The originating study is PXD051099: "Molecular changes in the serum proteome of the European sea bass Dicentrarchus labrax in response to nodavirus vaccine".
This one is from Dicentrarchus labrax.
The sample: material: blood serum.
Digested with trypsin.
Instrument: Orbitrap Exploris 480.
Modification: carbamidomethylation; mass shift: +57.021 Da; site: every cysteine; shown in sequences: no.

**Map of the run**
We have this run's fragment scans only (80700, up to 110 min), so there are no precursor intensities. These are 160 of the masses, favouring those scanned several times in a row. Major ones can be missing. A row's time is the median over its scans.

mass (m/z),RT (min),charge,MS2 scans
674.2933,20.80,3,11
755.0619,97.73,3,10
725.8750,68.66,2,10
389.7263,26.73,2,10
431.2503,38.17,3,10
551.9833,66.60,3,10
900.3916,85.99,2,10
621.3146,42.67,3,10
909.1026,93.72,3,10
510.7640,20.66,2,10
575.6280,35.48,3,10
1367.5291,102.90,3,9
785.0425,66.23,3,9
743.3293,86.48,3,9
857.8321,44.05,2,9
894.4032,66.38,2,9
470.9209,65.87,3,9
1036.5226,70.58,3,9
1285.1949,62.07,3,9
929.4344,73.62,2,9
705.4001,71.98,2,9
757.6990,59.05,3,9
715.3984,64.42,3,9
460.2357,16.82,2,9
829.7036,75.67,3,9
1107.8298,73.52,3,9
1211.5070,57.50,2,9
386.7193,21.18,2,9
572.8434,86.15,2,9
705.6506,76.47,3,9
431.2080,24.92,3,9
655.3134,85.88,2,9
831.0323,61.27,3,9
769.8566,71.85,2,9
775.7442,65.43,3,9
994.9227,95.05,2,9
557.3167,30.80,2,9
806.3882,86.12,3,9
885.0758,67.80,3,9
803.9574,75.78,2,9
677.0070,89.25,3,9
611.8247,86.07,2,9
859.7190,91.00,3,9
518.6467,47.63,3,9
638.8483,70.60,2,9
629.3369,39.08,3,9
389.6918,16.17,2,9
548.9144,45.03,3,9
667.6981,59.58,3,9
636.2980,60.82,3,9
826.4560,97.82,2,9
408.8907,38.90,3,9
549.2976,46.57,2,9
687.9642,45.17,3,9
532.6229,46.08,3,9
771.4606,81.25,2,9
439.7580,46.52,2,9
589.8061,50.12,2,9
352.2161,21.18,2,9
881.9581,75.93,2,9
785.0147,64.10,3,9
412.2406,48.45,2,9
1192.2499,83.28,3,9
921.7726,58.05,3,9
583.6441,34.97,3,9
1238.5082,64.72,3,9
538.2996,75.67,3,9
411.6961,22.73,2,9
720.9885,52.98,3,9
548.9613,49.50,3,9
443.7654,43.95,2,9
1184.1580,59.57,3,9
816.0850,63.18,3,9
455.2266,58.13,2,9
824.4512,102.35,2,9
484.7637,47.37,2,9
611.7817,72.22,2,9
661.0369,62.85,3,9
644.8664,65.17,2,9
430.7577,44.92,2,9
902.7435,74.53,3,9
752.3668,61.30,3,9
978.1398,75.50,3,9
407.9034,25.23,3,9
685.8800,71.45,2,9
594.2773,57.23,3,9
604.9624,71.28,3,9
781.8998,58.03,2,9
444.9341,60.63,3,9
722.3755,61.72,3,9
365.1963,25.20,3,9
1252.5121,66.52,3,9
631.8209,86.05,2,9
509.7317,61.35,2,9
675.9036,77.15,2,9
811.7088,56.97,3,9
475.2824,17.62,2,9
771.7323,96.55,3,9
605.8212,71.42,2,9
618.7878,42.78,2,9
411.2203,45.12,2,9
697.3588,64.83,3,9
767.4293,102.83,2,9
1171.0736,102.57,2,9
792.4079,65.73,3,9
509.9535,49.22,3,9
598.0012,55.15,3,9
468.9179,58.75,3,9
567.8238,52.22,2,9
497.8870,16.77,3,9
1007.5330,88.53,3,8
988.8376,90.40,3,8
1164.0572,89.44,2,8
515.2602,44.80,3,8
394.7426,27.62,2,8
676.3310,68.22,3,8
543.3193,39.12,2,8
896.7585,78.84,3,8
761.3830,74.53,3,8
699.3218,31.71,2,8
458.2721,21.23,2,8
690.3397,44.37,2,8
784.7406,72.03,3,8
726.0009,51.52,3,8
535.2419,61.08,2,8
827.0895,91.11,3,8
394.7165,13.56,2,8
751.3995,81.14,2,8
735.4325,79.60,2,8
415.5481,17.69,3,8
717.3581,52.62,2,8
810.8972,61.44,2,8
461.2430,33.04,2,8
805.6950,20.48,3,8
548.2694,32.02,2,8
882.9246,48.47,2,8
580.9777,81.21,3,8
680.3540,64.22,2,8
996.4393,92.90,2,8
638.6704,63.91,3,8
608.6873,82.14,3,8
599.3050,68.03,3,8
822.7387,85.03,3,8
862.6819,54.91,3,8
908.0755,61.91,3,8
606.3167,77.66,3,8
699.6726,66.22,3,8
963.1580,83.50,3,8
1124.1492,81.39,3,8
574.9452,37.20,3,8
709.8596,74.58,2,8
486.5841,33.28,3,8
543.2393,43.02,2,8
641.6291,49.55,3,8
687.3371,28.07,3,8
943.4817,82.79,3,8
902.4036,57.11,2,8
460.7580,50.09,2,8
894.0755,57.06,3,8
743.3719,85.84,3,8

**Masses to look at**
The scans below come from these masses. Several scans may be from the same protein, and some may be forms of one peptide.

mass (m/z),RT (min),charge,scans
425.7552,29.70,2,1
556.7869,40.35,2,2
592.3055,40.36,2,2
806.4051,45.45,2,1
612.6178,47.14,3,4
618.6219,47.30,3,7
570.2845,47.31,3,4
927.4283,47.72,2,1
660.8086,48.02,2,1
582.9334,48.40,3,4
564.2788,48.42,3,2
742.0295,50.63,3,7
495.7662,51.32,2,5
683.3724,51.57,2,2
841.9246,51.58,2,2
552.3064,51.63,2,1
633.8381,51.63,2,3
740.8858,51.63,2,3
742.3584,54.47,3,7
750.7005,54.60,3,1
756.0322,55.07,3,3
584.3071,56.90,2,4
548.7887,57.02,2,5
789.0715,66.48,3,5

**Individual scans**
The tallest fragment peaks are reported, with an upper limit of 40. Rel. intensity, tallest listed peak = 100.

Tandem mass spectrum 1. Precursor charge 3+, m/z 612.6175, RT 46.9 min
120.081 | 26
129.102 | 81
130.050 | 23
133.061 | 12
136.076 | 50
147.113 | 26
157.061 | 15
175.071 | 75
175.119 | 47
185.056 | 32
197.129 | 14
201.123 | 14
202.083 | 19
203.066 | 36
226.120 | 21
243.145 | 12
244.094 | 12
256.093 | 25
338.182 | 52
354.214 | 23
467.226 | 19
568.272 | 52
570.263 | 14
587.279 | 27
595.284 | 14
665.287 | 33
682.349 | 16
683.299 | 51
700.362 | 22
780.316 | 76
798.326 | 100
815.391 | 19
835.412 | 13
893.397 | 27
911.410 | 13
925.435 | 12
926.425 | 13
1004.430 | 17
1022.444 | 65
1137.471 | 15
Peptide call: no peptide assigned

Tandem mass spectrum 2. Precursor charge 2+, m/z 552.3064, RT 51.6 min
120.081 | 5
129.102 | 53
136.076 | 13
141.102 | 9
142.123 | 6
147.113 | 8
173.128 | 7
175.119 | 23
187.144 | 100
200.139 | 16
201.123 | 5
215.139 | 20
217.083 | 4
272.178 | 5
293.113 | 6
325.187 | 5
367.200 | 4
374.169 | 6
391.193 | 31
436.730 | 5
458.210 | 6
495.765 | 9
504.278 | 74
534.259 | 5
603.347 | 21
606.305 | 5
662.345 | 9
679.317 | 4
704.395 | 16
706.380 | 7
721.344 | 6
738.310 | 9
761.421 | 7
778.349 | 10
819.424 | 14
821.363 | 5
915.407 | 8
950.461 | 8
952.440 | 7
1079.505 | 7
Peptide call: LTQVKDSANK
Confidence in the match: high, 95%
From: Apolipoprotein A-I (LOC127362115, A0A8P4GDQ8)
Annotation: {"129.102": "y1-18", "147.113": "y1", "187.144": "a2", "215.139": "b2", "325.187": "b3-18", "436.730": "y8-17^2", "495.765": "y9^2", "534.259": "y5", "662.345": "y6", "761.421": "y7"}

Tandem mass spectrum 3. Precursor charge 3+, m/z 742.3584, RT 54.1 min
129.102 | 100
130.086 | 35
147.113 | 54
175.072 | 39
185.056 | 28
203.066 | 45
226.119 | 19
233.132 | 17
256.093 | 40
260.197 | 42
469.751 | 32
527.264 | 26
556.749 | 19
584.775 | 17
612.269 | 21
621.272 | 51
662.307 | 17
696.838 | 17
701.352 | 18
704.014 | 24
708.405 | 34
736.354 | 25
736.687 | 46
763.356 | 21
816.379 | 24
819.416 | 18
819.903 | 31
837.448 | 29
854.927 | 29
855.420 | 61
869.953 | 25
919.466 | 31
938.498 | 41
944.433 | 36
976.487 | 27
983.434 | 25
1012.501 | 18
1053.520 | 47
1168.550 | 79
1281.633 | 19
Peptide call: DSANKALDQ[+0.9840]LDDTEYRELK
Confidence in the match: low, 60%
Other candidates: DSAN[+0.9840]KALDQLDDTEYRELK (very low, 20%); another sequence or form (very low, 20%)
Too few site-determining ions to place the modification firmly.
From: Apolipoprotein A-I (LOC127362115, A0A8P4GDQ8), if the peptide is right
Annotation (first sequence): {"129.102": "y1-18", "130.086": "y1-17", "147.113": "y1", "175.072": "a2", "185.056": "b2-18", "203.066": "b2", "256.093": "b3-18", "260.197": "y2", "469.751": "y7^2", "527.264": "y8^2", "584.775": "y9^2", "696.838": "y11-18^2", "704.014": "y18^3", "708.405": "y5", "736.354": "prec-18^3", "736.687": "prec-17^3", "763.356": "y12^2", "819.903": "y13^2", "837.448": "y6", "855.420": "y14^2", "919.466": "y15^2", "938.498": "y7", "944.433": "b9", "976.487": "y16^2", "983.434": "b17^2", "1053.520": "y8", "1168.550": "y9", "1281.633": "y10"}

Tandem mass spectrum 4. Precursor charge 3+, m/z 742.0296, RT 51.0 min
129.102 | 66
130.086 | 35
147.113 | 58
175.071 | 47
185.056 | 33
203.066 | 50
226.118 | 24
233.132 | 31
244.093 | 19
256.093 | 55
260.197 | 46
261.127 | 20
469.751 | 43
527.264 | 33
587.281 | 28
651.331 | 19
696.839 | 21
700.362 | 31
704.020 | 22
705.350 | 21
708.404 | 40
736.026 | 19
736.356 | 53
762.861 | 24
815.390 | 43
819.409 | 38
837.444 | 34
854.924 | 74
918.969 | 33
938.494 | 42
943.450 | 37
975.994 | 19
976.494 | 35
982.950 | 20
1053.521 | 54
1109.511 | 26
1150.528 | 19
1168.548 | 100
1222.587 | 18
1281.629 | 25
Peptide call: DSANKALDQLDDTEYRELK
Confidence in the match: very high, 99%
From: Apolipoprotein A-I (LOC127362115, A0A8P4GDQ8)
Annotation: {"129.102": "y1-18", "130.086": "y1-17", "147.113": "y1", "175.071": "a2", "185.056": "b2-18", "203.066": "b2", "244.093": "internal DQ", "256.093": "b3-18", "260.197": "y2", "469.751": "y7^2", "527.264": "y8^2", "587.281": "b6", "696.839": "y11-17^2", "700.362": "b7", "705.350": "y11^2", "708.404": "y5", "736.026": "prec-18^3", "736.356": "prec-17^3", "762.861": "y12^2", "815.390": "b8", "819.409": "y13^2", "837.444": "y6", "854.924": "y14^2", "918.969": "y15^2", "938.494": "y7", "943.450": "b9", "975.994": "y16^2", "976.494": "y16^2 isotope", "982.950": "b17^2", "1053.521": "y8", "1150.528": "y9-18", "1168.548": "y9", "1281.629": "y10"}

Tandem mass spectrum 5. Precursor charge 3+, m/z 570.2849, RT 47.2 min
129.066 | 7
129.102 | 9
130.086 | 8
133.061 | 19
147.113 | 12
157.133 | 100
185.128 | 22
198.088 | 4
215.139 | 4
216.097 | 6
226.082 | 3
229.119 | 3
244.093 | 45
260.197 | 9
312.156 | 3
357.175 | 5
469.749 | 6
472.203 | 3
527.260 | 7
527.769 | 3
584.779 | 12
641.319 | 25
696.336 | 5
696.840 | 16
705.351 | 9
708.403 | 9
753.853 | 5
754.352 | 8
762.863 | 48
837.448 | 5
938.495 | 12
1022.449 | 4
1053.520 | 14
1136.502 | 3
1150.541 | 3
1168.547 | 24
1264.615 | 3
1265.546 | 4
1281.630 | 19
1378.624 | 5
Compared with scan 4, the neutral mass is about 515.23 Da lighter. The peaks in common include that scan's y7, y7^2, y8, y8^2, y9, y10, y11^2 and y12^2. Moved by the same mass: scan 4's b7 to 185.128 (b2 here).
Peptide call: ALDQLDDTEYRELK
Confidence in the match: very high, 99%
From: Apolipoprotein A-I (LOC127362115, A0A8P4GDQ8)
Annotation: {"129.102": "y1-18", "130.086": "y1-17", "147.113": "y1", "157.133": "a2", "185.128": "b2", "216.097": "internal DQ-28", "229.119": "internal LD", "244.093": "internal DQ", "260.197": "y2", "357.175": "internal LDQ", "469.749": "y7^2", "472.203": "internal DQLD", "527.260": "y8^2", "584.779": "y9^2", "641.319": "y10^2", "696.336": "y11-18^2", "696.840": "y11-17^2", "705.351": "y11^2", "708.403": "y5", "753.853": "y12-18^2", "754.352": "y12-17^2", "762.863": "y12^2", "837.448": "y6", "938.495": "y7", "1053.520": "y8", "1150.541": "y9-18", "1168.547": "y9", "1264.615": "y10-17", "1281.630": "y10"}

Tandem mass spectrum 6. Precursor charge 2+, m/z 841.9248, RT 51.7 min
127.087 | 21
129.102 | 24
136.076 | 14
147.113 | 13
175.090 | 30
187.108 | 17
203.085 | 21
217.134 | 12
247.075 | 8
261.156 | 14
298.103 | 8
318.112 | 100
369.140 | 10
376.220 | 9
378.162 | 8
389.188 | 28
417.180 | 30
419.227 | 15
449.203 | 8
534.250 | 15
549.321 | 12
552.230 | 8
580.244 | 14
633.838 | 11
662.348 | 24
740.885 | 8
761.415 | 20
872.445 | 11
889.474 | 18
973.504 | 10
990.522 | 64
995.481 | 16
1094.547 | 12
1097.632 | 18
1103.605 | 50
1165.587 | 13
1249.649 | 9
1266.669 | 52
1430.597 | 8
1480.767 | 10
Relative to scan 2, this peptide measures about 579.24 Da heavier. Shared peaks include scan 2's y1, y5, y6 and y7.
Peptide call: AMDVYLTQVKDSANK
Confidence in the match: very high, 99%
From: Apolipoprotein A-I (LOC127362115, A0A8P4GDQ8)
Annotation: {"129.102": "y1-18", "136.076": "Y immonium", "147.113": "y1", "175.090": "a2", "203.085": "b2", "247.075": "internal MD", "261.156": "y2", "318.112": "b3", "376.220": "internal VYL", "389.188": "a4", "417.180": "b4", "419.227": "y4", "534.250": "y5", "580.244": "b5", "633.838": "y11^2", "662.348": "y6", "740.885": "y13^2", "761.415": "y7", "872.445": "y8-17", "889.474": "y8", "973.504": "y9-17", "990.522": "y9", "1103.605": "y10", "1249.649": "y11-17", "1266.669": "y11", "1480.767": "y13"}

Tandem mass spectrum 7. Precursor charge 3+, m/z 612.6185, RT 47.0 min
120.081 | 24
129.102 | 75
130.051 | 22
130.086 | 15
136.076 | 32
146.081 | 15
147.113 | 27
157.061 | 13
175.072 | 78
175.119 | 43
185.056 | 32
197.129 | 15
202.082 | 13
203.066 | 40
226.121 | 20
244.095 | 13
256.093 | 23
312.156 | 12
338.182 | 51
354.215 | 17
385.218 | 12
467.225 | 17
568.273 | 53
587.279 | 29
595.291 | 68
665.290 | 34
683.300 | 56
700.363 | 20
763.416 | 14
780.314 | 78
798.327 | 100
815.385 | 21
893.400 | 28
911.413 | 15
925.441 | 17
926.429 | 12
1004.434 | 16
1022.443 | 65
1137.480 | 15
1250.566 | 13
Peptide call: unassigned

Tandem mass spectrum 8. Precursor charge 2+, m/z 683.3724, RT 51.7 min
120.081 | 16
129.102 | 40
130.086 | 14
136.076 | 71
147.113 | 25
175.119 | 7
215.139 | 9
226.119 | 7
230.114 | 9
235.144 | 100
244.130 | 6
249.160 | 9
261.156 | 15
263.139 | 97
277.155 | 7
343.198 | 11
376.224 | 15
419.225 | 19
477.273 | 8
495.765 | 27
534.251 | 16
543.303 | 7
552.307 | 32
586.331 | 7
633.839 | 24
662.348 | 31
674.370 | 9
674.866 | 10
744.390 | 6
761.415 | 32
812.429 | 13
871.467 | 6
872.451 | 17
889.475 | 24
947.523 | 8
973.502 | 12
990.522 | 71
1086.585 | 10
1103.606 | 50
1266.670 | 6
Against scan 2, the neutral mass is about 262.13 Da heavier. Recurring here: scan 2's y1, y5, y6, y7 and y9^2. Shifted by that mass: that scan's b2 to 477.273 (b4 here).
Peptide call: VYLTQVKDSANK
Confidence in the match: very high, 99%
From: Apolipoprotein A-I (LOC127362115, A0A8P4GDQ8)
Annotation: {"129.102": "y1-18", "130.086": "y1-17", "136.076": "Y immonium", "147.113": "y1", "215.139": "internal LT", "230.114": "internal TQ", "235.144": "a2", "244.130": "y2-17", "249.160": "internal YL-28", "261.156": "y2", "263.139": "b2", "277.155": "internal YL", "343.198": "internal LTQ", "376.224": "b3", "419.225": "y4", "477.273": "b4", "495.765": "y9^2", "534.251": "y5", "543.303": "y10-18^2", "552.307": "y10^2", "633.839": "y11^2", "662.348": "y6", "674.370": "prec-18^2", "674.866": "prec-17^2", "744.390": "y7-17", "761.415": "y7", "871.467": "y8-18", "872.451": "y8-17", "889.475": "y8", "947.523": "b8", "973.502": "y9-17", "990.522": "y9", "1086.585": "y10-17", "1103.606": "y10", "1266.670": "y11"}

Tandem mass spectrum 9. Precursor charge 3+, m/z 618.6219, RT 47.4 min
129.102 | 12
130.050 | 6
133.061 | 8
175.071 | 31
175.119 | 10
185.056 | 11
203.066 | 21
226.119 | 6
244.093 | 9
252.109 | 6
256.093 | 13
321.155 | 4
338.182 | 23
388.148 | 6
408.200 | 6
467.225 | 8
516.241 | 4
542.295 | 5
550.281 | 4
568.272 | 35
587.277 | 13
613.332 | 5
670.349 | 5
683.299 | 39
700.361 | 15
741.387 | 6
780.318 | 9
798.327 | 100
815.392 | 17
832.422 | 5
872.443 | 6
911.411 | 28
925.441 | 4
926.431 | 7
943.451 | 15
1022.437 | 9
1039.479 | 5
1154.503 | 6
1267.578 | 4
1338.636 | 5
Relative to scan 4, the neutral mass is about 370.22 Da lighter. Recurring here: that scan's b2, b6, b7, b8 and b9. Shifted by that mass: that scan's y5 to 338.182 (y2 here), y6 to 467.225 (y3 here), y7 to 568.272 (y4 here), y8 to 683.299 (y5 here), y9 to 798.327 (y6 here).
Peptide call: DSANKALDQLDDTEYR
Confidence in the match: very high, 99%
From: Apolipoprotein A-I (LOC127362115, A0A8P4GDQ8)
Annotation: {"175.071": "a2", "175.119": "y1", "185.056": "b2-18", "203.066": "b2", "244.093": "internal DQ", "256.093": "b3-18", "321.155": "y2-17", "338.182": "y2", "388.148": "b4", "408.200": "b8^2", "467.225": "y3", "516.241": "b5", "568.272": "y4", "587.277": "b6", "683.299": "y5", "700.361": "b7", "780.318": "y6-18", "798.327": "y6", "815.392": "b8", "911.411": "y7", "925.441": "b9-18", "926.431": "b9-17", "943.451": "b9", "1022.437": "y8-17", "1039.479": "y8", "1154.503": "y9", "1267.578": "y10", "1338.636": "y11"}

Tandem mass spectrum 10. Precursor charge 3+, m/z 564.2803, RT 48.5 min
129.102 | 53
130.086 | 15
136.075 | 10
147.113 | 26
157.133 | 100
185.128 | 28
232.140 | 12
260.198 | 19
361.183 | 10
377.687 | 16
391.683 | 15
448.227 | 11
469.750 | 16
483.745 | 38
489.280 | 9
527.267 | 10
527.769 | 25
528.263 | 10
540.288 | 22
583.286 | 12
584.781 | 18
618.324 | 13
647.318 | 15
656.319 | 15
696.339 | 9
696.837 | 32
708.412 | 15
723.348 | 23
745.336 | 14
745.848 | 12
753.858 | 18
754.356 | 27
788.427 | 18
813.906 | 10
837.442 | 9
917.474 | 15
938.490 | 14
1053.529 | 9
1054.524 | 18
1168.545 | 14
Peptide call: none found

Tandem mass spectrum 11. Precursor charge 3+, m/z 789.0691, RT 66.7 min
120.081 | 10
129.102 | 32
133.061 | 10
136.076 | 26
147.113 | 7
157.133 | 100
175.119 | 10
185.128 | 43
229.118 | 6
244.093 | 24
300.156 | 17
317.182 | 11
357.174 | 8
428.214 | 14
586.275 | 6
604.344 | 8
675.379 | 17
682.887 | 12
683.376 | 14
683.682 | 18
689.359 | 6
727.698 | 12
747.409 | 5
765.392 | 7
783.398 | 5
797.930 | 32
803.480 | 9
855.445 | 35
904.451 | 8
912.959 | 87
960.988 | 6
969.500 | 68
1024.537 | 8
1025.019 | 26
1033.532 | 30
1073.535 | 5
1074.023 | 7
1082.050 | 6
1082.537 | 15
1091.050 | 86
Compared with scan 5, the neutral mass is about 656.35 Da heavier. Recurring here: scan 5's b2. Shifted by that mass, divided by the ion's charge: that scan's y1 to 803.480 (y7 here), y7^2 to 797.930 (y13^2 here), y8^2 to 855.445 (y14^2 here), y9^2 to 912.959 (y15^2 here), y10^2 to 969.500 (y16^2 here).
Peptide call: ALDQLDDTEYRELKATLSQR
Confidence in the match: very high, 99%
From: Apolipoprotein A-I (LOC127362115, A0A8P4GDQ8)
Annotation: {"136.076": "Y immonium", "157.133": "a2", "175.119": "y1", "185.128": "b2", "229.118": "internal LD", "244.093": "internal DQ", "300.156": "b3", "357.174": "internal LDQ", "428.214": "b4", "604.344": "y5", "675.379": "y6", "682.887": "y11^2", "689.359": "y17^3", "727.698": "y18^3", "747.409": "y12^2", "765.392": "y19^3", "783.398": "prec-17^3", "797.930": "y13^2", "803.480": "y7", "855.445": "y14^2", "904.451": "y15-17^2", "912.959": "y15^2", "960.988": "y16-17^2", "969.500": "y16^2", "1025.019": "y17-17^2", "1033.532": "y17^2", "1082.537": "y18-17^2", "1091.050": "y18^2"}

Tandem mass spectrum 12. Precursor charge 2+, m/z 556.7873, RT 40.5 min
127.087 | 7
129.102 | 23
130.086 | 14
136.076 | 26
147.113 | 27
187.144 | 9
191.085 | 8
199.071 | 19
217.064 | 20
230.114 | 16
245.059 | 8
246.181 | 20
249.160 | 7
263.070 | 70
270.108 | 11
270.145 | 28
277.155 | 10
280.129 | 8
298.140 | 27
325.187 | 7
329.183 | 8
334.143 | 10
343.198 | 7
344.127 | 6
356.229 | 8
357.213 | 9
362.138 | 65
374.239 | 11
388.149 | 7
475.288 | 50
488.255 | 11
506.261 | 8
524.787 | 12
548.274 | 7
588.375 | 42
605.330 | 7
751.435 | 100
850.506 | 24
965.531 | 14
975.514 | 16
Peptide call: M[+15.9949]DVYLTQVK
Confidence in the match: very high, 99%
From: Apolipoprotein A-I (LOC127362115, A0A8P4GDQ8)
Annotation: {"129.102": "y1-18", "130.086": "y1-17", "136.076": "Y immonium", "147.113": "y1", "199.071": "b2-64", "230.114": "internal TQ", "245.059": "b2-18", "246.181": "y2", "249.160": "internal YL-28", "263.070": "b2", "277.155": "internal YL", "298.140": "b3-64", "325.187": "internal LTQ-18", "329.183": "internal TQV", "334.143": "a3", "343.198": "internal LTQ", "344.127": "b3-18", "356.229": "y3-18", "357.213": "y3-17", "362.138": "b3", "374.239": "y3", "475.288": "y4", "506.261": "internal YLTQ", "524.787": "prec-64^2", "548.274": "prec-17^2", "588.375": "y5", "751.435": "y6", "850.506": "y7", "965.531": "y8"}

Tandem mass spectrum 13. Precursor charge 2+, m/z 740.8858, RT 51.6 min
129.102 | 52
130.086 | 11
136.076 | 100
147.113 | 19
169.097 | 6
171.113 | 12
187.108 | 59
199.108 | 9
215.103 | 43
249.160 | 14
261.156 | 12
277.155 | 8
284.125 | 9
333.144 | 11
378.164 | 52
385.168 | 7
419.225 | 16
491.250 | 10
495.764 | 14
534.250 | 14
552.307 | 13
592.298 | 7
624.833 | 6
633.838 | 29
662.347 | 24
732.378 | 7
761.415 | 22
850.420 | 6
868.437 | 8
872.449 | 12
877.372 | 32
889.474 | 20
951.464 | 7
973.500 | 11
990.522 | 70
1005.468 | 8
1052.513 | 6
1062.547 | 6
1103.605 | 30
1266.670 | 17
Relative to scan 8, the neutral mass is about 115.03 Da heavier. Recurring here: that scan's y7, y8, y9, y9^2, y10, y10^2, y11 and y11^2. Moved by the same mass: that scan's b2 to 378.164 (b3 here), b3 to 491.250 (b4 here), b4 to 592.298 (b5 here), b8 to 1062.547 (b9 here).
Peptide call: DVYLTQVKDSANK
Confidence in the match: very high, 99%
From: Apolipoprotein A-I (LOC127362115, A0A8P4GDQ8)
Annotation: {"129.102": "y1-18", "130.086": "y1-17", "136.076": "Y immonium", "147.113": "y1", "187.108": "a2", "215.103": "b2", "249.160": "internal YL-28", "261.156": "y2", "277.155": "internal YL", "378.164": "b3", "419.225": "y4", "491.250": "b4", "495.764": "y9^2", "534.250": "y5", "552.307": "y10^2", "592.298": "b5", "624.833": "y11-18^2", "633.838": "y11^2", "662.347": "y6", "732.378": "prec-17^2", "761.415": "y7", "872.449": "y8-17", "889.474": "y8", "973.500": "y9-17", "990.522": "y9", "1062.547": "b9", "1103.605": "y10", "1266.670": "y11"}

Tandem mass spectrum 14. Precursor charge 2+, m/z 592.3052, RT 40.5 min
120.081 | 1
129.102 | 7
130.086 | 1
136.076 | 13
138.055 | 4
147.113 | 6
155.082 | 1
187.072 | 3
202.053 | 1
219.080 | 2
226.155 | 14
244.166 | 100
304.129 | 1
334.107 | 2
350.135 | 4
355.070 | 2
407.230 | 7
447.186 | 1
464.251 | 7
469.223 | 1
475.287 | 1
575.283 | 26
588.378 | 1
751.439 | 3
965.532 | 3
Compared with scan 12, the neutral mass is about 71.04 Da heavier. Recurring here: scan 12's y1, y4, y5, y6 and y8. Moved by the same mass: that scan's b2 to 334.107 (b3 here).
Peptide call: AM[+15.9949]DVYLTQVK
Confidence in the match: high, 90%
From: Apolipoprotein A-I (LOC127362115, A0A8P4GDQ8)
Annotation: {"129.102": "y1-18", "130.086": "y1-17", "136.076": "Y immonium", "147.113": "y1", "155.082": "b2-64", "219.080": "b2", "334.107": "b3", "475.287": "y4", "588.378": "y5", "751.439": "y6", "965.532": "y8"}

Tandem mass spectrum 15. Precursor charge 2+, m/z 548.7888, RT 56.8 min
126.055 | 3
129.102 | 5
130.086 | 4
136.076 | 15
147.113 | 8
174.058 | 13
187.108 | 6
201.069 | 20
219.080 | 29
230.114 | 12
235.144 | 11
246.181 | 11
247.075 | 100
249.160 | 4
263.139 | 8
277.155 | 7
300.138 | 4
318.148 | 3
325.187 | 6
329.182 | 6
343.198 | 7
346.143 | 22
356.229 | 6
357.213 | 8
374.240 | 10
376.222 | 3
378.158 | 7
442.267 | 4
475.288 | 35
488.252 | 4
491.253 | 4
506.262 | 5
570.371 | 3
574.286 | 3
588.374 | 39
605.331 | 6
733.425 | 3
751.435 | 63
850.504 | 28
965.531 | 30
Relative to scan 12, this peptide measures about 16.00 Da lighter. The peaks in common include scan 12's y1, y2, y3, y4, y5, y6, y7 and y8. Shifted by that mass: scan 12's b2 to 247.075, b3 to 346.143.
Peptide call: MDVYLTQVK
Confidence in the match: very high, 99%
From: Apolipoprotein A-I (LOC127362115, A0A8P4GDQ8)
Annotation: {"129.102": "y1-18", "130.086": "y1-17", "136.076": "Y immonium", "147.113": "y1", "219.080": "a2", "230.114": "internal TQ", "235.144": "internal VY-28", "246.181": "y2", "247.075": "b2", "249.160": "internal YL-28", "263.139": "internal VY", "277.155": "internal YL", "318.148": "a3", "325.187": "internal LTQ-18", "329.182": "internal TQV", "343.198": "internal LTQ", "346.143": "b3", "356.229": "y3-18", "357.213": "y3-17", "374.240": "y3", "376.222": "y6^2", "442.267": "internal LTQV", "475.288": "y4", "491.253": "internal DVYL", "506.262": "internal YLTQ", "588.374": "y5", "733.425": "y6-18", "751.435": "y6", "850.504": "y7", "965.531": "y8"}

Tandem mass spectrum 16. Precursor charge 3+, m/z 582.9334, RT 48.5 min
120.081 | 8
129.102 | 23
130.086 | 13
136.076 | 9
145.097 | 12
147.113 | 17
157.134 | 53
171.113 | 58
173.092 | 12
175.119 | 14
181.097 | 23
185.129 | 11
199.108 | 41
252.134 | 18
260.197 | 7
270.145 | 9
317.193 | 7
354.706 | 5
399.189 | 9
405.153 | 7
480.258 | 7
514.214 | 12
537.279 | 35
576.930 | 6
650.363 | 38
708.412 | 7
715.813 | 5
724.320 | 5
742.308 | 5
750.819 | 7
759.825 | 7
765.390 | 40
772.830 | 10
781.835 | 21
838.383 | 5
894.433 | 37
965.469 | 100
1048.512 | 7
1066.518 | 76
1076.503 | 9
Peptide call: ALDQLDDTEYRELK with a calcium ion in place of two protons (+37.947 Da) (unlocalised)
Confidence in the match: low, 40%
Other candidates: another sequence or form (low, 60%)
From: Apolipoprotein A-I (LOC127362115, A0A8P4GDQ8), if the peptide is right
Annotation: {"129.102": "y1-18", "130.086": "y1-17", "136.076": "Y immonium", "147.113": "y1", "157.134": "a2", "185.129": "b2", "260.197": "y2", "354.706": "y5^2", "576.930": "prec-18^3", "715.813": "y11-17^2", "724.320": "y11^2", "772.830": "y12-18^2", "781.835": "y12^2", "838.383": "y13^2"}

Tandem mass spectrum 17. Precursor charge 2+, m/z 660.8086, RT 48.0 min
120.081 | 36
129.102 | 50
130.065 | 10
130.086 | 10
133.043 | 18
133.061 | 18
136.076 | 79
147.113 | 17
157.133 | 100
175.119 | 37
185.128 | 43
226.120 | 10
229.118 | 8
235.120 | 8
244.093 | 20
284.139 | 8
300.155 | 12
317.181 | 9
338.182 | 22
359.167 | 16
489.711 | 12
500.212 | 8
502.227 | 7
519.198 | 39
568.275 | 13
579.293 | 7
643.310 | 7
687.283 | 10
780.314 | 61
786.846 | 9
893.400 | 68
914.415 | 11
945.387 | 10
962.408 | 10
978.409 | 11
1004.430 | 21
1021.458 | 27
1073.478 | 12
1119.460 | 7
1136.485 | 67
Peptide call: ALDQLD[-18.0106]DTEYR
Confidence in the match: low, 45%
Other candidates: ALDQLDD[-18.0106]TEYR (low, 45%)
Too few site-determining ions to place the modification firmly.
From: Apolipoprotein A-I (LOC127362115, A0A8P4GDQ8)
Annotation (first sequence): {"136.076": "Y immonium", "157.133": "a2", "175.119": "y1", "185.128": "b2", "229.118": "internal LD", "244.093": "internal DQ", "300.155": "b3", "338.182": "y2", "502.227": "y8-18^2", "568.275": "y4", "780.314": "y6", "893.400": "y7", "1004.430": "y8-17", "1021.458": "y8", "1119.460": "y9-17", "1136.485": "y9"}

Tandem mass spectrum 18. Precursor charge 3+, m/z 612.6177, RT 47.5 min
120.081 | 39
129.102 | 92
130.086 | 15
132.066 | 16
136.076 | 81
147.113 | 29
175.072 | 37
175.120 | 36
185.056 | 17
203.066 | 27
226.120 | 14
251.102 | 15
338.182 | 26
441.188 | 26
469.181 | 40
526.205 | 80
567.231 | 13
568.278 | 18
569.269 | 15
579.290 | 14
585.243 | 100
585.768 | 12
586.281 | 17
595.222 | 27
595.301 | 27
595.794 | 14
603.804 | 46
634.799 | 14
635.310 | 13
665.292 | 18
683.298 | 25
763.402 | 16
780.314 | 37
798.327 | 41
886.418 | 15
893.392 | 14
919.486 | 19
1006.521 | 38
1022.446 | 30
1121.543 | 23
Peptide call: DSANKALDQLD[-18.0106]DTEYR
Confidence in the match: very low, 10%
Other candidates: DSANKALD[-18.0106]QLDDTEYR (very low, 10%); DSANKALDQLDD[-18.0106]TEYR (very low, 5%); another sequence or form (moderate, 75%)
Too few site-determining ions to place the modification firmly.
From: Apolipoprotein A-I (LOC127362115, A0A8P4GDQ8), if the peptide is right
Annotation (first sequence): {"136.076": "Y immonium", "175.072": "a2", "175.120": "y1", "185.056": "b2-18", "203.066": "b2", "338.182": "y2", "568.278": "y4", "569.269": "b6-18", "634.799": "b12^2", "665.292": "y5-18", "683.298": "y5", "780.314": "y6", "893.392": "y7"}

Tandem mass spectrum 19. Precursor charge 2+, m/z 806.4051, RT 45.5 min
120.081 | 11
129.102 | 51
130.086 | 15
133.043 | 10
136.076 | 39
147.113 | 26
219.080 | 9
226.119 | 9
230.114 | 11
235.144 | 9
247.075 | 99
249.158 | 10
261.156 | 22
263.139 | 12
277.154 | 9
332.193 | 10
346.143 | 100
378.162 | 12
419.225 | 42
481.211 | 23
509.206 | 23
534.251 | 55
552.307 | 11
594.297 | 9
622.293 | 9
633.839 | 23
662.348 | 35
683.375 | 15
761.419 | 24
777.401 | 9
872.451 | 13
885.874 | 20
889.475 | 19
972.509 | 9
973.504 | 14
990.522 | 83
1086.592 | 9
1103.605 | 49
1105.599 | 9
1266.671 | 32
Compared with scan 6, the neutral mass is about 71.04 Da lighter. The peaks in common include scan 6's y5, y6, y7, y8, y9, y10, y11 and y11^2. Moved by the same mass: scan 6's b3 to 247.075 (b2 here), b4 to 346.143 (b3 here), b5 to 509.206 (b4 here).
Peptide call: MDVYLTQVKDSANK
Confidence in the match: very high, 99%
From: Apolipoprotein A-I (LOC127362115, A0A8P4GDQ8)
Annotation: {"129.102": "y1-18", "130.086": "y1-17", "136.076": "Y immonium", "147.113": "y1", "219.080": "a2", "230.114": "internal TQ", "235.144": "internal VY-28", "247.075": "b2", "249.158": "internal YL-28", "261.156": "y2", "263.139": "internal VY", "277.154": "internal YL", "332.193": "y3", "346.143": "b3", "419.225": "y4", "481.211": "a4", "509.206": "b4", "534.251": "y5", "552.307": "y10^2", "594.297": "a5", "622.293": "b5", "633.839": "y11^2", "662.348": "y6", "683.375": "y12^2", "761.419": "y7", "872.451": "y8-17", "889.475": "y8", "972.509": "y9-18", "973.504": "y9-17", "990.522": "y9", "1103.605": "y10", "1266.671": "y11"}

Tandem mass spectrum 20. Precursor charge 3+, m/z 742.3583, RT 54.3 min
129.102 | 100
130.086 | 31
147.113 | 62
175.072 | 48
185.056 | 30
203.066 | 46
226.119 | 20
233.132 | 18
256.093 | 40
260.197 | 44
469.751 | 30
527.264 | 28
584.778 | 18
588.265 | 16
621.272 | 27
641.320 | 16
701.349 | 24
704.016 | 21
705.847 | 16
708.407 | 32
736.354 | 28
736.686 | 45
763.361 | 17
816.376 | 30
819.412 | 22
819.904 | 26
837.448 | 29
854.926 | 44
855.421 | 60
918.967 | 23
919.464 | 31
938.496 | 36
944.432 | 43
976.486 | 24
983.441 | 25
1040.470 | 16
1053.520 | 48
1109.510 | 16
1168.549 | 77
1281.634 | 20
Compared with scan 4, this peptide measures about 0.99 Da heavier. The peaks in common include that scan's y7^2, y8, y8^2, y9, y10, y13^2, y14^2 and y15^2. Moved by the same mass, divided by the ion's charge: that scan's b6 to 588.265, b7 to 701.349, b8 to 816.376, b9 to 944.432, b17^2 to 983.441.
Peptide call: DSAN[+0.9840]KALDQLDDTEYRELK
Confidence in the match: high, 95%
From: Apolipoprotein A-I (LOC127362115, A0A8P4GDQ8)
Annotation: {"129.102": "y1-18", "130.086": "y1-17", "147.113": "y1", "175.072": "a2", "185.056": "b2-18", "203.066": "b2", "256.093": "b3-18", "260.197": "y2", "469.751": "y7^2", "527.264": "y8^2", "584.778": "y9^2", "588.265": "b6", "641.320": "y10^2", "701.349": "b7", "704.016": "y18^3", "708.407": "y5", "736.354": "prec-18^3", "736.686": "prec-17^3", "816.376": "b8", "819.412": "y13^2", "837.448": "y6", "854.926": "y14^2", "855.421": "y14^2 isotope", "918.967": "y15^2", "919.464": "y15^2 isotope", "938.496": "y7", "944.432": "b9", "976.486": "y16^2", "983.441": "b17^2", "1053.520": "y8", "1168.549": "y9", "1281.634": "y10"}

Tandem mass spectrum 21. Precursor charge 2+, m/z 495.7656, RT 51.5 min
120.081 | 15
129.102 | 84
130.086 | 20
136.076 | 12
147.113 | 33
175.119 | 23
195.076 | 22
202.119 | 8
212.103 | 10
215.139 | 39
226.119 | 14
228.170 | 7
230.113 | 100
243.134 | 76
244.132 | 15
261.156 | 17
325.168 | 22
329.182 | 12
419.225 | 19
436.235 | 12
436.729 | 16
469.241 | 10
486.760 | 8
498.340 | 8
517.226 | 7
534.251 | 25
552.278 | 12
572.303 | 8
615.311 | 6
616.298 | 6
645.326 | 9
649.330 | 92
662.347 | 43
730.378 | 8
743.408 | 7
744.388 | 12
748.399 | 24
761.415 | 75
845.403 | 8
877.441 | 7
Relative to scan 2, this peptide measures about 113.08 Da lighter. The peaks in common include scan 2's y1, y5, y6 and y7.
Peptide call: TQVKDSANK
Confidence in the match: very high, 99%
From: Apolipoprotein A-I (LOC127362115, A0A8P4GDQ8)
Annotation: {"129.102": "y1-18", "130.086": "y1-17", "147.113": "y1", "202.119": "a2", "212.103": "b2-18", "228.170": "internal VK", "230.113": "b2", "244.132": "y2-17", "261.156": "y2", "329.182": "b3", "419.225": "y4", "436.235": "y8-18^2", "436.729": "y8-17^2", "486.760": "prec-18^2", "517.226": "y5-17", "534.251": "y5", "572.303": "b5", "645.326": "y6-17", "662.347": "y6", "730.378": "b7", "743.408": "y7-18", "744.388": "y7-17", "761.415": "y7"}

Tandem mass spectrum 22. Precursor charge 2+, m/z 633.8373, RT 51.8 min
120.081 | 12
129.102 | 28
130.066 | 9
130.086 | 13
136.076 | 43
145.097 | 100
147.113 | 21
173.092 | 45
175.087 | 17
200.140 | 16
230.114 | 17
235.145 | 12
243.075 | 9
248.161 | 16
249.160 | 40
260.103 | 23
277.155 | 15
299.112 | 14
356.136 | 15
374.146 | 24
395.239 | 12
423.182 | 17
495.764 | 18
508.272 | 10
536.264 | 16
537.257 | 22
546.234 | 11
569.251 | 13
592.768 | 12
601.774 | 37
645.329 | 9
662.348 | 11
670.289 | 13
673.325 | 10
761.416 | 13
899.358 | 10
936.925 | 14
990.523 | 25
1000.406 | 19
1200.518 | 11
Relative to scan 8, this peptide measures about 99.07 Da lighter. The peaks in common include scan 8's y1, y6, y7, y9 and y9^2. Shifted by that mass: that scan's b3 to 277.155 (b2 here).
Peptide call: YLTQVKDSANK
Confidence in the match: moderate, 80%
Other candidates: another sequence or form (very low, 20%)
From: Apolipoprotein A-I (LOC127362115, A0A8P4GDQ8), if the peptide is right
Annotation: {"129.102": "y1-18", "130.086": "y1-17", "136.076": "Y immonium", "147.113": "y1", "249.160": "a2", "277.155": "b2", "495.764": "y9^2", "662.348": "y6", "761.416": "y7", "990.523": "y9"}

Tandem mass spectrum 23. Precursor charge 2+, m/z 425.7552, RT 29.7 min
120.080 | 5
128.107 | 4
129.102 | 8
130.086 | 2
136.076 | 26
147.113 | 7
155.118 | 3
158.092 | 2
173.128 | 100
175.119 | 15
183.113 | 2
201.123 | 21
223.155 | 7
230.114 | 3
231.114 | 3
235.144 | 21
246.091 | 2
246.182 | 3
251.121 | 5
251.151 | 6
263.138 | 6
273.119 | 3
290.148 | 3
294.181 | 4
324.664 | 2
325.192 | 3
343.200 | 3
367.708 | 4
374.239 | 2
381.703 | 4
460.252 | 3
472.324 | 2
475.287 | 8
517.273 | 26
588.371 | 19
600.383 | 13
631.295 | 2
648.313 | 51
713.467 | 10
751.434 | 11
Compared with scan 15, this peptide measures about 246.07 Da lighter. The peaks in common include scan 15's y1, y2, y3, y4, y5 and y6.
Peptide call: VYLTQVK
Confidence in the match: very high, 99%
From: Apolipoprotein A-I (LOC127362115, A0A8P4GDQ8)
Annotation: {"129.102": "y1-18", "130.086": "y1-17", "136.076": "Y immonium", "147.113": "y1", "235.144": "a2", "246.182": "y2", "263.138": "b2", "343.200": "internal LTQ", "367.708": "y6-17^2", "374.239": "y3", "475.287": "y4", "588.371": "y5", "751.434": "y6"}

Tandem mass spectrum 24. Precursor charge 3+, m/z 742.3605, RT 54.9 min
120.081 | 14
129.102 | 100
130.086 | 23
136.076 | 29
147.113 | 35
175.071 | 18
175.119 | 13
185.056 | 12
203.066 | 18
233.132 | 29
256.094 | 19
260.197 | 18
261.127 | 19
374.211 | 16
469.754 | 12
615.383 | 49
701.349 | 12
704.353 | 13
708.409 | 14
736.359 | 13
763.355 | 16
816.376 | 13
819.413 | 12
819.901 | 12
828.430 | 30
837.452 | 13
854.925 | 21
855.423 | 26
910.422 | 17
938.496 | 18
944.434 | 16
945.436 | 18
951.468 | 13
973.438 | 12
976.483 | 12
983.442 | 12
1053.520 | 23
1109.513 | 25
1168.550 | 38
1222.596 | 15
The same precursor as scan 20. Recurring here: scan 20's y6, y7, y7^2, y8, y9, y13^2, y14^2 and y16^2.
Peptide call: DSAN[+0.9840]KALDQLDDTEYRELK
Confidence in the match: high, 95%
From: Apolipoprotein A-I (LOC127362115, A0A8P4GDQ8)
Annotation: {"129.102": "y1-18", "130.086": "y1-17", "136.076": "Y immonium", "147.113": "y1", "175.071": "a2", "185.056": "b2-18", "203.066": "b2", "256.094": "b3-18", "260.197": "y2", "469.754": "y7^2", "701.349": "b7", "708.409": "y5", "736.359": "prec-18^3", "816.376": "b8", "819.413": "y13^2", "837.452": "y6", "854.925": "y14^2", "855.423": "y14^2 isotope", "938.496": "y7", "944.434": "b9", "945.436": "b9 isotope", "976.483": "y16^2", "983.442": "b17^2", "1053.520": "y8", "1168.550": "y9"}

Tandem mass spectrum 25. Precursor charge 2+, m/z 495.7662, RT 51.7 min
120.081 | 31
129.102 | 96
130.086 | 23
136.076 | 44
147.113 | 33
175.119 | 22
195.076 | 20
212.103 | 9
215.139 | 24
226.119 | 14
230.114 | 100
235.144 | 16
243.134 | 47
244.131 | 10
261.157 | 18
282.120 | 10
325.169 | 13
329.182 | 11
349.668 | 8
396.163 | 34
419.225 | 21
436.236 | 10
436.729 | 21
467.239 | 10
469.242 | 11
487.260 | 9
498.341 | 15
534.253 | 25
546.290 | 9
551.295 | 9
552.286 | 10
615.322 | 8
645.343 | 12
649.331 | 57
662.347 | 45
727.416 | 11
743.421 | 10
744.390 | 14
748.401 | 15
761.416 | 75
The same precursor as scan 21 and at about the same time. Recurring here: scan 21's b2, b3, y1, y2, y4, y5, y6 and y7.
Peptide call: TQVKDSANK
Confidence in the match: very high, 99%
From: Apolipoprotein A-I (LOC127362115, A0A8P4GDQ8)
Annotation: {"129.102": "y1-18", "130.086": "y1-17", "147.113": "y1", "212.103": "b2-18", "230.114": "b2", "244.131": "y2-17", "261.157": "y2", "329.182": "b3", "419.225": "y4", "436.236": "y8-18^2", "436.729": "y8-17^2", "534.253": "y5", "662.347": "y6", "744.390": "y7-17", "761.416": "y7"}

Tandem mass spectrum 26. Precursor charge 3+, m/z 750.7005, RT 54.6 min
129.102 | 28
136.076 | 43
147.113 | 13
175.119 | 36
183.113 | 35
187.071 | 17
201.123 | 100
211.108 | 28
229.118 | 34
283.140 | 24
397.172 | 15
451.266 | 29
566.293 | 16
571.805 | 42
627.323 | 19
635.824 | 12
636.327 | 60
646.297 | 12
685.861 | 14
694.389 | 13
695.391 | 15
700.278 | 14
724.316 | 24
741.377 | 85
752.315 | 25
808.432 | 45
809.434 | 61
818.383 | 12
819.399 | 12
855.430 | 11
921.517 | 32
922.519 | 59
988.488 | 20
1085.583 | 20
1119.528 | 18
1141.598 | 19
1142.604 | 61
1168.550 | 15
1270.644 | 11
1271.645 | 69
Peptide call: none found

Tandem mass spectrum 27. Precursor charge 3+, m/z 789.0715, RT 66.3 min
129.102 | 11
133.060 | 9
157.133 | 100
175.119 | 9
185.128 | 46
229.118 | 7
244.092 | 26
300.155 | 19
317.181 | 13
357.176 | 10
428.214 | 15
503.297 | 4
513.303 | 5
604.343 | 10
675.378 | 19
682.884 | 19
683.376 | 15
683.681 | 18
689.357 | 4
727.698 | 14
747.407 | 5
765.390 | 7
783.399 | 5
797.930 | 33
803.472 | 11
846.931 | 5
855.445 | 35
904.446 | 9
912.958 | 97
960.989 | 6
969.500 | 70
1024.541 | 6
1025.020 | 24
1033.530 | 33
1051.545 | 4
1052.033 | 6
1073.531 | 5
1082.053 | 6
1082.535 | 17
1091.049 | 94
The same precursor as scan 11 and at about the same time. Recurring here: that scan's y14^2, y15^2, y16^2, y17^2, y17^3, y18^2, y18^3 and y19^3.
Peptide call: ALDQLDDTEYRELKATLSQR
Confidence in the match: very high, 99%
From: Apolipoprotein A-I (LOC127362115, A0A8P4GDQ8)
Annotation: {"157.133": "a2", "175.119": "y1", "185.128": "b2", "229.118": "internal LD", "244.092": "internal DQ", "300.155": "b3", "357.176": "internal LDQ", "428.214": "b4", "503.297": "y4", "604.343": "y5", "675.378": "y6", "682.884": "y11^2", "689.357": "y17^3", "727.698": "y18^3", "747.407": "y12^2", "765.390": "y19^3", "783.399": "prec-17^3", "797.930": "y13^2", "803.472": "y7", "846.931": "y14-17^2", "855.445": "y14^2", "904.446": "y15-17^2", "912.958": "y15^2", "960.989": "y16-17^2", "969.500": "y16^2", "1025.020": "y17-17^2", "1033.530": "y17^2", "1082.535": "y18-17^2", "1091.049": "y18^2"}

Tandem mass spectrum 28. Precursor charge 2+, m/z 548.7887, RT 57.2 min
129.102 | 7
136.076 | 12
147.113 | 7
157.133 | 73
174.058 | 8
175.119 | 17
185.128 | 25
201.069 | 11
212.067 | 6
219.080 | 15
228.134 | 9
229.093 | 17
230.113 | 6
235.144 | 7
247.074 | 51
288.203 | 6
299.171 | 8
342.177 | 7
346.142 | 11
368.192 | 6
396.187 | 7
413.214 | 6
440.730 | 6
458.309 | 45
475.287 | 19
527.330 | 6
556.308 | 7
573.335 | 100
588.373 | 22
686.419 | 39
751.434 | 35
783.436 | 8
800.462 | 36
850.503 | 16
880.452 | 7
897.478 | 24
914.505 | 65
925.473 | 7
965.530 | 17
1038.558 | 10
The same precursor as scan 15 and at about the same time. Recurring here: that scan's b2, b3, y1, y4, y5, y6, y7 and y8.
Peptide call: MDVYLTQVK
Confidence in the match: very high, 99%
From: Apolipoprotein A-I (LOC127362115, A0A8P4GDQ8)
Annotation: {"129.102": "y1-18", "136.076": "Y immonium", "147.113": "y1", "219.080": "a2", "247.074": "b2", "346.142": "b3", "475.287": "y4", "588.373": "y5", "751.434": "y6", "850.503": "y7", "965.530": "y8"}

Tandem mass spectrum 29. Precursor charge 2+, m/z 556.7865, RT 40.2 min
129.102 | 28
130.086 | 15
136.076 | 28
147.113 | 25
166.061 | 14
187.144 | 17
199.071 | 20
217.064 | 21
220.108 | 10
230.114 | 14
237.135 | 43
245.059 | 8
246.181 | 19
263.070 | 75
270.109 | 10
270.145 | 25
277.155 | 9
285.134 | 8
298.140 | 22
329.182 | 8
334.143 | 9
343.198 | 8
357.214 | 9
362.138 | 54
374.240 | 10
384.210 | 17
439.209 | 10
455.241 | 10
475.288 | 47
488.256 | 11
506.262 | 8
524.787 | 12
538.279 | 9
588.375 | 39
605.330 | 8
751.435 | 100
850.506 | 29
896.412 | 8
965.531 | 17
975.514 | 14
The same precursor as scan 12 and at about the same time. The peaks in common include scan 12's y1, y2, y3, y4, y5, y6, y7 and y8.
Peptide call: M[+15.9949]DVYLTQVK
Confidence in the match: very high, 99%
From: Apolipoprotein A-I (LOC127362115, A0A8P4GDQ8)
Annotation: {"129.102": "y1-18", "130.086": "y1-17", "136.076": "Y immonium", "147.113": "y1", "199.071": "b2-64", "230.114": "internal TQ", "245.059": "b2-18", "246.181": "y2", "263.070": "b2", "277.155": "internal YL", "298.140": "b3-64", "329.182": "internal TQV", "334.143": "a3", "343.198": "internal LTQ", "357.214": "y3-17", "362.138": "b3", "374.240": "y3", "475.288": "y4", "506.262": "internal YLTQ", "524.787": "prec-64^2", "588.375": "y5", "751.435": "y6", "850.506": "y7", "965.531": "y8"}

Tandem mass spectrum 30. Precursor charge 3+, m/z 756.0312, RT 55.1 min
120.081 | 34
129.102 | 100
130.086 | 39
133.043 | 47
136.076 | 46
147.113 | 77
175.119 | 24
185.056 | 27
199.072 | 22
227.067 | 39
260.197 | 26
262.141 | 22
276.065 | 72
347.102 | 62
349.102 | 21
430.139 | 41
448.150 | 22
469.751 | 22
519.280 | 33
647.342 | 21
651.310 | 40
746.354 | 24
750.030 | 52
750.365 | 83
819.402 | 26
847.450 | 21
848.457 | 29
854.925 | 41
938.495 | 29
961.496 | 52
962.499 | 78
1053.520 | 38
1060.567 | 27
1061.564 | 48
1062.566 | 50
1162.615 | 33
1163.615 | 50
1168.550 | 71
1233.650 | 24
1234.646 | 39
Peptide call: [+42.0106]-DSANKALDQLDDTEYRELK
Confidence in the match: very low, 35%
Other candidates: another sequence or form (moderate, 65%)
From: Apolipoprotein A-I (LOC127362115, A0A8P4GDQ8), if the peptide is right
Annotation: {"129.102": "y1-18", "130.086": "y1-17", "136.076": "Y immonium", "147.113": "y1", "227.067": "b2-18", "260.197": "y2", "469.751": "y7^2", "750.030": "prec-18^3", "750.365": "prec-17^3", "819.402": "y13^2", "854.925": "y14^2", "938.495": "y7", "1053.520": "y8", "1168.550": "y9"}

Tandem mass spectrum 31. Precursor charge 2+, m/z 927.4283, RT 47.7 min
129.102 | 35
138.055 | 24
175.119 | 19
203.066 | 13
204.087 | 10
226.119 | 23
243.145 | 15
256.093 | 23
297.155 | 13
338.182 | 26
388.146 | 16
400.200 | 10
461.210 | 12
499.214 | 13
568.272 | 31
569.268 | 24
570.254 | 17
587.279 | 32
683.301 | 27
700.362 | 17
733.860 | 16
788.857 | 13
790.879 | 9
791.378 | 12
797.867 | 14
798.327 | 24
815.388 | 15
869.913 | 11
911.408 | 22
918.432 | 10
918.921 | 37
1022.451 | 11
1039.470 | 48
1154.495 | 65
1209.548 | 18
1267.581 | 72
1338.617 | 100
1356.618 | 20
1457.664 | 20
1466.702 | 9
The same neutral mass as scan 9, in a different charge state and at about the same time. Shared peaks include that scan's y4, y5, y6, y7, y8, y9, y10 and y11.
Peptide call: DSANKALDQLDDTEYR
Confidence in the match: very high, 99%
From: Apolipoprotein A-I (LOC127362115, A0A8P4GDQ8)
Annotation: {"175.119": "y1", "203.066": "b2", "243.145": "internal NK", "256.093": "b3-18", "338.182": "y2", "388.146": "b4", "499.214": "b5-17", "568.272": "y4", "569.268": "b6-18", "570.254": "b6-17", "587.279": "b6", "683.301": "y5", "700.362": "b7", "733.860": "y12^2", "790.879": "y13^2", "791.378": "y13^2 isotope", "798.327": "y6", "815.388": "b8", "869.913": "y15^2", "911.408": "y7", "918.432": "prec-18^2", "918.921": "prec-17^2", "1022.451": "y8-17", "1039.470": "y8", "1154.495": "y9", "1267.581": "y10", "1338.617": "y11", "1466.702": "y12"}

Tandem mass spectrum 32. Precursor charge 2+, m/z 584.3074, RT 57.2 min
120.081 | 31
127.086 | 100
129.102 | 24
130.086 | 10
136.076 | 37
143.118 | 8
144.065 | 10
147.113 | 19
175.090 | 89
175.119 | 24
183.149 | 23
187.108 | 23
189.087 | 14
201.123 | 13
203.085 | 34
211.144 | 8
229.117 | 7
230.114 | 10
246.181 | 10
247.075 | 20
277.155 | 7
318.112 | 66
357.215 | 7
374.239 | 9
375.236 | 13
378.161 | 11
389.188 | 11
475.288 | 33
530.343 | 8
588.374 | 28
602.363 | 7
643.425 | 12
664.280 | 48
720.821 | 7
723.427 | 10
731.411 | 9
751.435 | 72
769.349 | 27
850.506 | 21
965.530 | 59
Compared with scan 14, the neutral mass is about 16.00 Da lighter. Shared peaks include that scan's y1, y4, y5, y6 and y8. Shifted by that mass: that scan's b2 to 203.085, b3 to 318.112.
Peptide call: AMDVYLTQVK
Confidence in the match: very high, 99%
From: Apolipoprotein A-I (LOC127362115, A0A8P4GDQ8)
Annotation: {"129.102": "y1-18", "130.086": "y1-17", "136.076": "Y immonium", "147.113": "y1", "175.090": "a2", "203.085": "b2", "230.114": "internal TQ", "246.181": "y2", "247.075": "internal MD", "277.155": "internal YL", "318.112": "b3", "357.215": "y3-17", "374.239": "y3", "475.288": "y4", "588.374": "y5", "751.435": "y6", "850.506": "y7", "965.530": "y8"}

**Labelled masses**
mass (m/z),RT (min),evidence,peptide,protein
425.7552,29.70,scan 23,VYLTQVK,Apolipoprotein A-I (A0A8P4GDQ8)
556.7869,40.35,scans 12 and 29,M[+15.9949]DVYLTQVK,Apolipoprotein A-I (A0A8P4GDQ8)
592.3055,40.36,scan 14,AM[+15.9949]DVYLTQVK,Apolipoprotein A-I (A0A8P4GDQ8)
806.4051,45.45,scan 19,MDVYLTQVKDSANK,Apolipoprotein A-I (A0A8P4GDQ8)
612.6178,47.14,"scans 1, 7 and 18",DSANKALDQLD[-18.0106]DTEYR (only a guess),"Apolipoprotein A-I (A0A8P4GDQ8), if the peptide is right"
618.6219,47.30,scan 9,DSANKALDQLDDTEYR,Apolipoprotein A-I (A0A8P4GDQ8)
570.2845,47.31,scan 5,ALDQLDDTEYRELK,Apolipoprotein A-I (A0A8P4GDQ8)
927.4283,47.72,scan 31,DSANKALDQLDDTEYR,Apolipoprotein A-I (A0A8P4GDQ8)
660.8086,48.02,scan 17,ALDQLD[-18.0106]DTEYR (site uncertain),Apolipoprotein A-I (A0A8P4GDQ8)
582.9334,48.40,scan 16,"ALDQLDDTEYRELK plus a calcium ion in place of two protons (+37.947 Da), site not determined (only a guess)","Apolipoprotein A-I (A0A8P4GDQ8), if the peptide is right"
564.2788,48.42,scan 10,unknown,-
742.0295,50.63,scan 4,DSANKALDQLDDTEYRELK,Apolipoprotein A-I (A0A8P4GDQ8)
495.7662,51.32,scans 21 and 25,TQVKDSANK,Apolipoprotein A-I (A0A8P4GDQ8)
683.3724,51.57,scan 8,VYLTQVKDSANK,Apolipoprotein A-I (A0A8P4GDQ8)
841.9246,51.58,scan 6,AMDVYLTQVKDSANK,Apolipoprotein A-I (A0A8P4GDQ8)
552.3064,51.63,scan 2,LTQVKDSANK,Apolipoprotein A-I (A0A8P4GDQ8)
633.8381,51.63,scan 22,YLTQVKDSANK (uncertain),"Apolipoprotein A-I (A0A8P4GDQ8), if the peptide is right"
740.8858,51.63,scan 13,DVYLTQVKDSANK,Apolipoprotein A-I (A0A8P4GDQ8)
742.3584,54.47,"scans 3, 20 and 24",DSAN[+0.9840]KALDQLDDTEYRELK,Apolipoprotein A-I (A0A8P4GDQ8)
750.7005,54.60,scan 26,unknown,-
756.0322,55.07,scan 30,[+42.0106]-DSANKALDQLDDTEYRELK (only a guess),"Apolipoprotein A-I (A0A8P4GDQ8), if the peptide is right"
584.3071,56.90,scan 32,AMDVYLTQVK,Apolipoprotein A-I (A0A8P4GDQ8)
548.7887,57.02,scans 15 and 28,MDVYLTQVK,Apolipoprotein A-I (A0A8P4GDQ8)
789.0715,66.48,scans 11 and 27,ALDQLDDTEYRELKATLSQR,Apolipoprotein A-I (A0A8P4GDQ8)

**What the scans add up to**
- Scans 2, 4, 5, 6, 8, 9, 11, 12, 13, 14, 15, 17, 19, 20, 21, 23, 24, 25, 27, 28, 29, 31 and 32: 14 peptides of Apolipoprotein A-I (LOC127362115, A0A8P4GDQ8). These scans cover residues 35-69 of its 263 residues. Scans 3, 16, 18, 22 and 30 may belong here too.